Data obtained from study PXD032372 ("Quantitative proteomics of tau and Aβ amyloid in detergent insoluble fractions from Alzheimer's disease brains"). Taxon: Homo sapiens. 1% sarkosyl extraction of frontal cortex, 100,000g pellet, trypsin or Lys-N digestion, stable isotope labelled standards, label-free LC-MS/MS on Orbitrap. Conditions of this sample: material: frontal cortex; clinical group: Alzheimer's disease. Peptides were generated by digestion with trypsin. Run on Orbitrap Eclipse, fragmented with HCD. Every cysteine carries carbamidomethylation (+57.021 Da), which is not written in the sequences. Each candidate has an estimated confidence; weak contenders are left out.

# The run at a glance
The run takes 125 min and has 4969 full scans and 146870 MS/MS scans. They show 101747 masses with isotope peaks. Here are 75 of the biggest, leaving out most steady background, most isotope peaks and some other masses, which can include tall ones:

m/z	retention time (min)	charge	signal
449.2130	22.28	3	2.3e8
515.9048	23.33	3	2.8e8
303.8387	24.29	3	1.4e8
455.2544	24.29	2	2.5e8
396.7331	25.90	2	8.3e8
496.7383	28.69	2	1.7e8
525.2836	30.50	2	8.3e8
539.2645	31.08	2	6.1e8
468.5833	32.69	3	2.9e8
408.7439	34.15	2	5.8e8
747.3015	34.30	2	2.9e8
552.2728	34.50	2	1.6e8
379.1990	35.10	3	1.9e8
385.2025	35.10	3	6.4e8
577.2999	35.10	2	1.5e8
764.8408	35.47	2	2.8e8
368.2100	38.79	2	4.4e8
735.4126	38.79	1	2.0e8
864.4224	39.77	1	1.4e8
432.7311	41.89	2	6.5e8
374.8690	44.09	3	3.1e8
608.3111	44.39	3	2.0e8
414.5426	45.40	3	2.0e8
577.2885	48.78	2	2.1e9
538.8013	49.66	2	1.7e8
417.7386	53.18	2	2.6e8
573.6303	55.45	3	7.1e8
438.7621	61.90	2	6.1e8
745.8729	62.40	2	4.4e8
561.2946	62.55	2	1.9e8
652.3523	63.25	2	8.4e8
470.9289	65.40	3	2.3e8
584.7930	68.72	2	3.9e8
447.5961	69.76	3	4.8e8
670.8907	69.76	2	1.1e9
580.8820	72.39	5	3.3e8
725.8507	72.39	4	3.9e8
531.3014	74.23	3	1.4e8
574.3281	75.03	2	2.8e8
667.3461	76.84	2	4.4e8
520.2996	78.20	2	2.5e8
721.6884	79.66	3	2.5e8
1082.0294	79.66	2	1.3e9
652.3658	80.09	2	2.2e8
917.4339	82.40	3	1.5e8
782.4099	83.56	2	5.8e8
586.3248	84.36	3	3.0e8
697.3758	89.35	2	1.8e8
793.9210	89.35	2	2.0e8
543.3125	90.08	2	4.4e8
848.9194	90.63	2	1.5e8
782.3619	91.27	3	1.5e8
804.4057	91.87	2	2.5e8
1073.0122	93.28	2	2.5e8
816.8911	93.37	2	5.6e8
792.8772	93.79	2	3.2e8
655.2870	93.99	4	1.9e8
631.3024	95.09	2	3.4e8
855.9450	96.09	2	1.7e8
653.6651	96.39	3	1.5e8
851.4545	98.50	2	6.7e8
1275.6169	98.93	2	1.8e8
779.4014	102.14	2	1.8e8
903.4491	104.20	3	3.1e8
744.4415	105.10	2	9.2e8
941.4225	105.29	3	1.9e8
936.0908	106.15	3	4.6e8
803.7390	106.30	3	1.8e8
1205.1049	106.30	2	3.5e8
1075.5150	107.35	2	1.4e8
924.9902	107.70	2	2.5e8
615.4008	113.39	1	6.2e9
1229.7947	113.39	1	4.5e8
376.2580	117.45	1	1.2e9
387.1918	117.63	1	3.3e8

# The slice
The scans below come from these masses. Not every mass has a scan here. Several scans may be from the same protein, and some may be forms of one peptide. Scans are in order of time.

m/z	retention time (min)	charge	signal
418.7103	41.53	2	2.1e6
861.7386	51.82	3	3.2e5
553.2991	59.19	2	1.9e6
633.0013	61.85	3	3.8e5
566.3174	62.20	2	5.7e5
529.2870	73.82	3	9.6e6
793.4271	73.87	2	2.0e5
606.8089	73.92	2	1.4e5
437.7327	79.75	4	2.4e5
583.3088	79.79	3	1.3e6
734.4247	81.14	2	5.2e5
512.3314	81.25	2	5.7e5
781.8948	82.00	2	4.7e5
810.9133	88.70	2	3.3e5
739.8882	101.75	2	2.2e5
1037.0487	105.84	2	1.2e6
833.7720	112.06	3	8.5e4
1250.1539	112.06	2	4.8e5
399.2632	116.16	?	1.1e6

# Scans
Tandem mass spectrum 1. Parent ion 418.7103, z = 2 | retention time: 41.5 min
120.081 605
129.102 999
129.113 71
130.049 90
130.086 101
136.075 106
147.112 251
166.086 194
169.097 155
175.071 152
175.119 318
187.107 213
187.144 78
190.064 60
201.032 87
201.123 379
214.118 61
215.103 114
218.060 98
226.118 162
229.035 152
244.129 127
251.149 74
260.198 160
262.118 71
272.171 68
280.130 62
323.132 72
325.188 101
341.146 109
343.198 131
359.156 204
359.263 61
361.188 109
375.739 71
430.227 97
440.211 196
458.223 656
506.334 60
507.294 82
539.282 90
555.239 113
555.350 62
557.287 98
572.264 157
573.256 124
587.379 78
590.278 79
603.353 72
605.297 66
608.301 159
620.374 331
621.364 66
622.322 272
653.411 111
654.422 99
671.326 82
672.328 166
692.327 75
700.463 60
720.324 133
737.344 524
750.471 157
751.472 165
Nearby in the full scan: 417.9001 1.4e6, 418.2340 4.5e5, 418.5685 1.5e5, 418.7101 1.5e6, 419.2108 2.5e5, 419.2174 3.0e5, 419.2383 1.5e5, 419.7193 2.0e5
What it could be:
#1 VDDKVNF, almost certain
Peak identities:
mz,ion
458.223,b(4)
120.081,imm(F)
737.344,y(6)
622.322,y(5)
187.107,a(2)
359.156,internal-DDK
440.211,b(4)-H2O
166.086,y(1)
720.324,y(6)-NH3
343.198,internal-DKV
215.103,b(2)
361.188,y(3)-H2O
557.287,b(5)
430.227,a(4)
539.282,b(5)-H2O
507.294,y(4)
671.326,b(6)
262.118,y(2)-H2O
605.297,y(5)-NH3
280.130,y(2)

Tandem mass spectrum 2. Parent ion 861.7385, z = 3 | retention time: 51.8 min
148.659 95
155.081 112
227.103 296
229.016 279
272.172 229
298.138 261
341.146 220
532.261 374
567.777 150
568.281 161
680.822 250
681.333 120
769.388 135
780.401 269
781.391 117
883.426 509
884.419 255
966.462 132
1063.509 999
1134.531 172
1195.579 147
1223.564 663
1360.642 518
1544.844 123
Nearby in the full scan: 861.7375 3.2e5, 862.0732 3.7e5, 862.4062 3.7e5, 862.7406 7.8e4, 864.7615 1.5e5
What it could be:
#1 DRPLSAENPGGEPEAPGEGGPAPEPR, highly likely
Peak identities:
mz,ion
1063.509,y(11)
1223.564,b(12)
1360.642,y(14)
883.426,b(8)
532.261,y(11) 2+
227.103,internal-EP
780.401,y(8)
298.138,internal-PEA
680.822,y(14) 2+
272.172,y(2)
341.146,internal-ENP
1134.531,y(12)
568.281,y(12) 2+ isotope
567.777,y(12) 2+
769.388,b(7)
966.462,y(10)
155.081,internal-PG

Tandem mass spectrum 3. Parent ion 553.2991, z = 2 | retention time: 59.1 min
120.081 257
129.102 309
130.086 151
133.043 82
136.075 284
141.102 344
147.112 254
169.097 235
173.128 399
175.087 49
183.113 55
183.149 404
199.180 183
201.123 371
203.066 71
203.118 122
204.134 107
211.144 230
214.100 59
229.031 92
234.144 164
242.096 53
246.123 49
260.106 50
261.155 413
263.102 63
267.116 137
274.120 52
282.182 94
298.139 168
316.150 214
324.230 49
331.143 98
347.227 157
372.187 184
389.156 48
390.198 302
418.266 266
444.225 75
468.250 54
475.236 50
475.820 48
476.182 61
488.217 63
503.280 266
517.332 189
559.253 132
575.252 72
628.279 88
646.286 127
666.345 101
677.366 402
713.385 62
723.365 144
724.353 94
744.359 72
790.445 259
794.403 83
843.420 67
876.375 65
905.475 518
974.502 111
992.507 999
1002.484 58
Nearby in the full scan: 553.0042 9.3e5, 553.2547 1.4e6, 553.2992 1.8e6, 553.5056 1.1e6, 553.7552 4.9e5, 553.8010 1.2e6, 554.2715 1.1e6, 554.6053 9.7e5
What it could be:
#1 ISDLCVALSK, almost certain
Peak identities:
mz,ion
992.507,y(9)
905.475,y(8)
677.366,y(6)
173.128,a(2)
201.123,b(2)
129.102,y(1)-H2O
418.266,y(4)
790.445,y(7)
147.112,y(1)
316.150,b(3)
517.332,y(5)
298.139,b(3)-H2O
234.144,y(2)
347.227,y(3)
130.086,y(1)-NH3
974.502,y(9)-H2O
331.143,internal-CVA
133.043,imm(C(cam))
444.225,internal-LCVA
203.066,internal-SD
488.217,internal-DLCV
476.182,internal-SDLC
183.113,b(2)-H2O
274.120,internal-LC
260.106,internal-CV

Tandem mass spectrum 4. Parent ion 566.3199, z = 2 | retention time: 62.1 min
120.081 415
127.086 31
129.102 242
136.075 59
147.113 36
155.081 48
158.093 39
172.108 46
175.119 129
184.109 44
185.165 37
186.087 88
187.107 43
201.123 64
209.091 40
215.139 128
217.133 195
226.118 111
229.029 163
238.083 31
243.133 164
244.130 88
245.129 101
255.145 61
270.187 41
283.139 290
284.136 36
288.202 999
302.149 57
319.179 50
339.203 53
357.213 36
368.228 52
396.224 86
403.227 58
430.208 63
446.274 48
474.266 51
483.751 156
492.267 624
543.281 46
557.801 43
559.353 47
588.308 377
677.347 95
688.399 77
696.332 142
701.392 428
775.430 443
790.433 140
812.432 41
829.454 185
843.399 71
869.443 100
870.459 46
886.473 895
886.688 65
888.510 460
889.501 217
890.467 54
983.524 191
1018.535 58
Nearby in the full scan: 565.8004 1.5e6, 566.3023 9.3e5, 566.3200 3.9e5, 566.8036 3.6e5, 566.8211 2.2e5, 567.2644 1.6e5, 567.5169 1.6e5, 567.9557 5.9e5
What it could be:
#1 DKLSELLASR, almost certain
Peak identities:
mz,ion
888.510,y(8)
775.430,y(7)
175.119,y(1)
226.118,b(2)-H2O
245.129,y(2)-NH3
244.130,b(2)
688.399,y(6)
339.203,b(3)-H2O
446.274,y(4)
559.353,y(5)
557.801,precursor-NH3 2+
158.093,y(1)-NH3
357.213,b(3)
Looks chimeric with: FPGQLNADLR, 2+, precursor 565.80. Ions: y(2) 288.202, b(3) 302.149, y(3) 403.227, b(4) 430.208, y(4) 474.266, y(5) 588.308, y(6) 701.392, y(7) 829.454, b(8) 843.399, y(8) 886.473, y(9) 983.524

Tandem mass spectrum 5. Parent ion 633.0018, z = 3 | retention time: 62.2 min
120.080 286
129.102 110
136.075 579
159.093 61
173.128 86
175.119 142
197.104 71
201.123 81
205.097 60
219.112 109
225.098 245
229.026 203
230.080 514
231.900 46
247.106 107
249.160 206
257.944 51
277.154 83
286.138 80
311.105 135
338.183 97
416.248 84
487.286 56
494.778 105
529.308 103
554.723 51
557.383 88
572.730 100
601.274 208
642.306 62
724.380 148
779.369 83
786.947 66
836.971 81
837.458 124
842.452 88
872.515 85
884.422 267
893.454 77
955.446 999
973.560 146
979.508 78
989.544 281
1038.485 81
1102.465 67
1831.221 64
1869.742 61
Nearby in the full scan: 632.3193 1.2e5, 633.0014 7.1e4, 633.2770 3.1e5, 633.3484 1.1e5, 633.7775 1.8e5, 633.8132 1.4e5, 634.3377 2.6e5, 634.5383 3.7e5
What it could be:
#1 SHTVQFSHTDSIGLVLR, highly likely
Peak identities:
mz,ion
120.080,imm(F)
225.098,b(2)
973.560,y(9)
175.119,y(1)
557.383,y(5)
872.515,y(8)
836.971,y(15) 2+
197.104,a(2)
487.286,y(9) 2+

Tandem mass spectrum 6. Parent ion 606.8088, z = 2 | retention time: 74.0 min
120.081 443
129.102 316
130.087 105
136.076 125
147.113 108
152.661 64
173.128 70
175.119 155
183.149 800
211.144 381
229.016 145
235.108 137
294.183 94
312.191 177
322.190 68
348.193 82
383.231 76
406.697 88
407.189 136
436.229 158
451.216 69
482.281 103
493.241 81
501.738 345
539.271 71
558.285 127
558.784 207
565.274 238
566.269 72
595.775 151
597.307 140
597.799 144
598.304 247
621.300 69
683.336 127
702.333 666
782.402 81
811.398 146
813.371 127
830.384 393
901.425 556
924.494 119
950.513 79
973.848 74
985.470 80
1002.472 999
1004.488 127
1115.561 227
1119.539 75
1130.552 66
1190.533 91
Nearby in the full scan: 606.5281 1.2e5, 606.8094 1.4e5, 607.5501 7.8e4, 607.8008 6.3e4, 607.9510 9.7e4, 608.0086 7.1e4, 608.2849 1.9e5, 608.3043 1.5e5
What it could be:
#1 PLTAQHENFR, almost certain
Peak identities:
mz,ion
1002.472,y(8)
183.149,a(2)
702.333,y(5)
901.425,y(7)
120.081,imm(F)
830.384,y(6)
211.144,b(2)
501.738,y(8) 2+
598.304,precursor-NH3 2+
565.274,y(4)
1115.561,y(9)
312.191,b(3)
436.229,y(3)
175.119,y(1)
597.799,precursor-H2O 2+
407.189,y(6)-NH3 2+
813.371,y(6)-NH3
558.285,y(9) 2+
294.183,b(3)-H2O
406.697,y(6)-H2O 2+
383.231,b(4)
451.216,y(7) 2+
322.190,y(2)

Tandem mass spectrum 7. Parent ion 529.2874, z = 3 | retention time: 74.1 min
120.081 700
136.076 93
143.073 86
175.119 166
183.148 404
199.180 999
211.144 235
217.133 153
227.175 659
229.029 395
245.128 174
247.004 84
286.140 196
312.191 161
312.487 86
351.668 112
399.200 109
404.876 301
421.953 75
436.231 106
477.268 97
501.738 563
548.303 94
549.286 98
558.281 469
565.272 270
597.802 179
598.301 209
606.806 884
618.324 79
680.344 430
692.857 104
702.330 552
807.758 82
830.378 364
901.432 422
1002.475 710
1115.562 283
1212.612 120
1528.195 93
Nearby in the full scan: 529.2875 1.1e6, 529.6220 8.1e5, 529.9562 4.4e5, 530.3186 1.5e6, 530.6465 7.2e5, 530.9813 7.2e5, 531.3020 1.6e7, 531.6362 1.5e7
Compared with scan 6, the neutral mass is about 373.24 Da heavier. The peaks in common include scan 6's y(4), y(5), y(6), y(7), y(8), y(8) 2+, y(9) and y(9) 2+.
What it could be:
#1 LLFPLTAQHENFR, almost certain
Peak identities:
mz,ion
199.180,a(2)
606.806,y(10) 2+
1002.475,y(8)
120.081,imm(F)
227.175,b(2)
501.738,y(8) 2+
702.330,y(5)
558.281,y(9) 2+
680.344,y(11) 2+
901.432,y(7)
183.148,internal-PL-CO
830.378,y(6)
404.876,y(10) 3+
1115.562,y(9)
565.272,y(4)
211.144,internal-PL
598.301,y(10)-NH3 2+
597.802,y(10)-H2O 2+
245.128,internal-FP
175.119,y(1)
312.191,internal-PLT
217.133,internal-FP-CO
1212.612,y(10)
351.668,y(5) 2+
436.231,y(3)
549.286,y(9)-H2O 2+

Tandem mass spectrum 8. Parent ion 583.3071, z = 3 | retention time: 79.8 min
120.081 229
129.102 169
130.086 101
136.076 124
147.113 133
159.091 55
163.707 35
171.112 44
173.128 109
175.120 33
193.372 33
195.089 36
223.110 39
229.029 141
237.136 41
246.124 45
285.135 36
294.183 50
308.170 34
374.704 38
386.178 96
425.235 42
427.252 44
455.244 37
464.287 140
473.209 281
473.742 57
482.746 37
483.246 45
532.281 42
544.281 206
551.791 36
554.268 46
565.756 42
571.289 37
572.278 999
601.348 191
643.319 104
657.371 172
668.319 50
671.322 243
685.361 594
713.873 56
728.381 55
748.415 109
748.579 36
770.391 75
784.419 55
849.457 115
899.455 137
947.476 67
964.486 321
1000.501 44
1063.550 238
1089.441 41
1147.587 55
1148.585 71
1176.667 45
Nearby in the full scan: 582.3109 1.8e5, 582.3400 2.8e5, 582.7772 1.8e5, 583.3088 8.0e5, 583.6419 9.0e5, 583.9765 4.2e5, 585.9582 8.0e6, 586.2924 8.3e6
What it could be:
#1 RNDSVIVDTFHGLFK, almost certain
Peak identities:
mz,ion
572.278,b(5)
685.361,b(6)
964.486,y(8)
473.209,b(4)
671.322,b(12) 2+
1063.550,y(9)
120.081,imm(F)
544.281,a(5)
601.348,y(5)
657.371,a(6)
129.102,y(1)-H2O
464.287,y(4)
899.455,b(8)
147.113,y(1)
849.457,y(7)
748.415,y(6)
130.086,y(1)-NH3
386.178,b(3)
1148.585,b(10) isotope
947.476,y(8)-NH3
473.742,y(8)-H2O 2+
784.419,b(7)
1147.587,b(10)
294.183,y(2)
554.268,b(5)-H2O
171.112,internal-GL
427.252,internal-VIVD
1000.501,b(9)
532.281,y(9) 2+
425.235,y(7) 2+
374.704,y(6) 2+
482.746,y(8) 2+
285.135,internal-FH
195.089,internal-HG
308.170,internal-HGL

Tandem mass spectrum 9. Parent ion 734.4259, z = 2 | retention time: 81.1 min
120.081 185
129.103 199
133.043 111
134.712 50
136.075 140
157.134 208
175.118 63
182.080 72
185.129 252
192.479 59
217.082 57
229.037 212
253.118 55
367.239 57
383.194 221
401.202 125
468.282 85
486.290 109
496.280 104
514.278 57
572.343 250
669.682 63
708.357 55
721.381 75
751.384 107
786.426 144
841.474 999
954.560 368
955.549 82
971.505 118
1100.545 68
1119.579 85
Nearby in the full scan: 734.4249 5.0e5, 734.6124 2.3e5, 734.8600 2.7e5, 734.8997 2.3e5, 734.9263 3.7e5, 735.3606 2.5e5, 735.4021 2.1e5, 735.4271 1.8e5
What it could be:
#1 ALESILPTAPSAGLK, highly likely
Peak identities:
mz,ion
841.474,y(9)
954.560,y(10)
185.129,b(2)
572.343,y(6)
383.194,b(4)-H2O
157.134,a(2)
129.103,y(1)-H2O
401.202,b(4)
486.290,a(5)
496.280,b(5)-H2O
217.082,internal-ES
514.278,b(5)

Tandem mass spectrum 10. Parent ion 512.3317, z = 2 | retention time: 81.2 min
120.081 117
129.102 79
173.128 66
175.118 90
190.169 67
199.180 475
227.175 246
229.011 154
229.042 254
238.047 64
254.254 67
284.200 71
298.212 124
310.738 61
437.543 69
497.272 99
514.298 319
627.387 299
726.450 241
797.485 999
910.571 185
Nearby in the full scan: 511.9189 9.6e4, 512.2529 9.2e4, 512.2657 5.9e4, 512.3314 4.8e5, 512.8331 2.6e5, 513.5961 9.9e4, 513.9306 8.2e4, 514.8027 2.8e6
What it could be:
#1 ILAVLPLER, almost certain
Peak identities:
mz,ion
797.485,y(7)
199.180,a(2)
514.298,y(4)
627.387,y(5)
227.175,b(2)
726.450,y(6)
910.571,y(8)
298.212,b(3)
497.272,y(4)-NH3
175.118,y(1)

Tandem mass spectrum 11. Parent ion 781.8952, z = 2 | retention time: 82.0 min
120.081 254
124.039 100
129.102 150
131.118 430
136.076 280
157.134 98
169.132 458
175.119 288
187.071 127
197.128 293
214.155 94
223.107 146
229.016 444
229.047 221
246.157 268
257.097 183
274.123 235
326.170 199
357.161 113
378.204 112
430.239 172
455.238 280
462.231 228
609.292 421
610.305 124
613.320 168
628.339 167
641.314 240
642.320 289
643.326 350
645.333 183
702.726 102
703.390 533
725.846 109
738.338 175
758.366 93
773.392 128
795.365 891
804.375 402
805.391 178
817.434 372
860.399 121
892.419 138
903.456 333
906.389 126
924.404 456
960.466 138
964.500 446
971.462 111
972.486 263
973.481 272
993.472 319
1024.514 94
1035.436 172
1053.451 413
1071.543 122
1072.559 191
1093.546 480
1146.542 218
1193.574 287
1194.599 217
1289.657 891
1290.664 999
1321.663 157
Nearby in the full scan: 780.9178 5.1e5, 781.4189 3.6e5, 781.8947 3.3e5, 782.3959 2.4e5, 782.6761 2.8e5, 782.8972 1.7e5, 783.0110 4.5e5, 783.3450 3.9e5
What it could be:
#1 ICPVEFNPNFVAR, almost certain
Peak identities:
mz,ion
1290.664,y(11) isotope
1289.657,y(11)
703.390,y(6)
1093.546,y(9)
964.500,y(8)
817.434,y(7)
175.119,y(1)
246.157,y(2)
120.081,imm(F)
274.123,b(2)
326.170,internal-PVE
645.333,y(11) 2+
860.399,b(7)
357.161,internal-CPV
Looks chimeric with: AFVHWYVGEGM(ox)EEGEFSEAR, 3+, precursor 782.67. Ions: b(4) 455.238, y(4) 462.231, y(6) 738.338, y(7) 795.365, b(7) 903.456, y(8) 924.404, y(9) 1053.451, b(10) 1146.542

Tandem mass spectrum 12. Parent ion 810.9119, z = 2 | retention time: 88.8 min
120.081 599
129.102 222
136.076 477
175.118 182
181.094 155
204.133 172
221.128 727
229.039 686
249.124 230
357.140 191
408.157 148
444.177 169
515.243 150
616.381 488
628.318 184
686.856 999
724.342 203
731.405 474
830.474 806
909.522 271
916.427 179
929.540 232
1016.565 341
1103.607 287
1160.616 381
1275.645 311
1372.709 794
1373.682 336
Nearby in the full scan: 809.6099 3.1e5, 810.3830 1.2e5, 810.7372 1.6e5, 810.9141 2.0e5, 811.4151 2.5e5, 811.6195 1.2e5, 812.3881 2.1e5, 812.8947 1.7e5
What it could be:
#1 TFPDGSSVVDAIGISR, almost certain
Peak identities:
mz,ion
686.856,y(14) 2+
830.474,y(8)
1372.709,y(14)
221.128,a(2)
120.081,imm(F)
616.381,y(6)
731.405,y(7)
1160.616,y(12)
1016.565,y(10)
1275.645,y(13)
1103.607,y(11)
929.540,y(9)
249.124,b(2)
357.140,internal-PDGS
175.118,y(1)

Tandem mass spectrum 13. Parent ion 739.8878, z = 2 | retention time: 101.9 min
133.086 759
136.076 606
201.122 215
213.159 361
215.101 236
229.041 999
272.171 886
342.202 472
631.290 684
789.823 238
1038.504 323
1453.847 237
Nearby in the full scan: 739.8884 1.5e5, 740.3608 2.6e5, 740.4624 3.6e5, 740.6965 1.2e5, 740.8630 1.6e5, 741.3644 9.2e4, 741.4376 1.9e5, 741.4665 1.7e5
What it could be:
#1 VLEVFFIPM(ox)DPR, highly likely
Peak identities:
mz,ion
272.171,y(2)
631.290,y(5)
342.202,b(3)
213.159,b(2)
1038.504,y(8)

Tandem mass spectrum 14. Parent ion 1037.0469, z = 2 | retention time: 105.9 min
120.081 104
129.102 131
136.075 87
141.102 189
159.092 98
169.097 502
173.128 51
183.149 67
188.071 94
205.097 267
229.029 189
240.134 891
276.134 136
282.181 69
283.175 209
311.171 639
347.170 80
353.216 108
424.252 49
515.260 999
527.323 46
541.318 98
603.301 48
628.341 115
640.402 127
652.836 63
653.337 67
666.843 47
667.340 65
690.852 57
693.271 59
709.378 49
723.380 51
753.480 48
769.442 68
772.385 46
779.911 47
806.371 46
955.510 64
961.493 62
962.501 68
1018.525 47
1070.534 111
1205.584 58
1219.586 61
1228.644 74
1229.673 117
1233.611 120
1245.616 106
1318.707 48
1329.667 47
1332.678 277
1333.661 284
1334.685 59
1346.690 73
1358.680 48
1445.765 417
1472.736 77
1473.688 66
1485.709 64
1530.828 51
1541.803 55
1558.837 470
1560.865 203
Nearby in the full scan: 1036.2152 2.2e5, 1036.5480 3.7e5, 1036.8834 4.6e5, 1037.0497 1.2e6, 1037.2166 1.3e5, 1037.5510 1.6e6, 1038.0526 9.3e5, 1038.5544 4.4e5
What it could be:
#1 LKEGLVEGEDYVLLPAAAW, almost certain
Peak identities:
mz,ion
515.260,y(5)
240.134,internal-PAA
311.171,internal-PAAA
169.097,internal-PA
1558.837,b(14)
1445.765,b(13)
1332.678,b(12)
205.097,y(1)
141.102,internal-PA-CO
276.134,y(2)
640.402,b(6)
1233.611,b(11)
628.341,y(6)
1070.534,b(10)
353.216,b(3)-H2O
159.092,imm(W)
136.075,imm(Y)
347.170,y(3)
282.181,internal-LPA
769.442,b(7)
667.340,b(12) 2+ isotope
955.510,b(9)
1541.803,b(14)-NH3
723.380,b(13) 2+
666.843,b(12) 2+
779.911,b(14) 2+

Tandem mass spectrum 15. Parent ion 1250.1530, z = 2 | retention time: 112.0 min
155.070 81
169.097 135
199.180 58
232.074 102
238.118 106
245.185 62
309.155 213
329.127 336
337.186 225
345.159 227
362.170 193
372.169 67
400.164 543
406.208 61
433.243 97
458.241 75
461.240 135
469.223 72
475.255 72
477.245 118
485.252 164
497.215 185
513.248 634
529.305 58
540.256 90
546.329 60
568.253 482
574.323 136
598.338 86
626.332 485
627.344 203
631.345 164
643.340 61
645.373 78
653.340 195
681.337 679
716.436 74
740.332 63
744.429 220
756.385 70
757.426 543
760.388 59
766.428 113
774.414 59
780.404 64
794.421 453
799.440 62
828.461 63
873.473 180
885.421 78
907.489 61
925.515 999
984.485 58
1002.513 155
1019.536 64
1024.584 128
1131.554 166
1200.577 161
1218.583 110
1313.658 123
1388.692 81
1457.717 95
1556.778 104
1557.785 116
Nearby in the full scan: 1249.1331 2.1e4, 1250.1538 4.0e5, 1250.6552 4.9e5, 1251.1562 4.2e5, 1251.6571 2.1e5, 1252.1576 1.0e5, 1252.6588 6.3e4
What it could be:
#1 FVDVLGLEEESLGSVPAPACALLL, almost certain
Peak identities:
mz,ion
925.515,y(9)
513.248,internal-PACAL
400.164,internal-APAC
757.426,y(7)
626.332,internal-PACALL
568.253,internal-PAPACA
329.127,internal-PAC
345.159,internal-CAL
337.186,internal-PAPA
744.429,b(7)
362.170,b(3)
497.215,internal-PAPAC
873.473,b(8)
1131.554,b(10)
631.345,b(6)
1200.577,b(11)-H2O
1002.513,b(9)
574.323,b(5)
461.240,b(4)
1024.584,y(10)
1313.658,b(12)-H2O
1557.785,b(15)-H2O isotope
1218.583,b(11)
1556.778,b(15)-H2O
433.243,a(4)
1457.717,b(14)-H2O
1388.692,b(13)
458.241,internal-CALL
716.436,a(7)
828.461,y(8)
245.185,y(2)
546.329,a(5)

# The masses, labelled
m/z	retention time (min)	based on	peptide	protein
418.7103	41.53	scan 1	VDDKVNF	UCHL1
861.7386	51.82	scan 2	DRPLSAENPGGEPEAPGEGGPAPEPR	LONRF2
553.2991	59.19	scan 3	ISDLCVALSK	USP11
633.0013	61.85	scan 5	SHTVQFSHTDSIGLVLR	USP11
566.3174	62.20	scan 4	DKLSELLASR	LONRF2
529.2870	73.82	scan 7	LLFPLTAQHENFR	UCHL1
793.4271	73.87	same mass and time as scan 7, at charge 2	LLFPLTAQHENFR	UCHL1
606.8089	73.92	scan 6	PLTAQHENFR	UCHL1
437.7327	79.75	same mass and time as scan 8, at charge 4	RNDSVIVDTFHGLFK	USP11 (or a close relative)
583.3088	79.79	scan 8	RNDSVIVDTFHGLFK	USP11 (or a close relative)
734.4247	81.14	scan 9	ALESILPTAPSAGLK	LONRF2
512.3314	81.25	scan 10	ILAVLPLER	LONRF2
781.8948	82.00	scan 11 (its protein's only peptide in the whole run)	ICPVEFNPNFVAR	TRMT112 (rests on one peptide)
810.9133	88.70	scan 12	TFPDGSSVVDAIGISR	LONRF2
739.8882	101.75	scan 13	VLEVFFIPM(ox)DPR	USP11
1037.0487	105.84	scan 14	LKEGLVEGEDYVLLPAAAW	USP11
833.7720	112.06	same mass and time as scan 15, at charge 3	FVDVLGLEEESLGSVPAPACALLL	UCHL1
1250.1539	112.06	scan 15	FVDVLGLEEESLGSVPAPACALLL	UCHL1
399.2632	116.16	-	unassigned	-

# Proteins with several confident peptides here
- Scans 1, 6, 7 and 15: 4 peptides of Ubiquitin carboxyl-terminal hydrolase isozyme L1 (UCHL1, P09936). These scans cover residues 28-63 and 154-160 of its 223 residues.
- Scans 2, 4, 9, 10 and 12: 5 peptides of LON peptidase N-terminal domain and RING finger protein 2 (LONRF2, Q1L5Z9). These scans cover residues 110-135, 386-400, 488-497, 601-616 and 702-710 of its 754 residues.
- Scans 3, 5, 8, 13 and 14: 5 peptides of Ubiquitin carboxyl-terminal hydrolase 11 (USP11, P51784). These scans cover residues 145-163, 210-226, 449-463, 495-506 and 522-531 of its 963 residues. 1 of the peptides could also come from a close relative.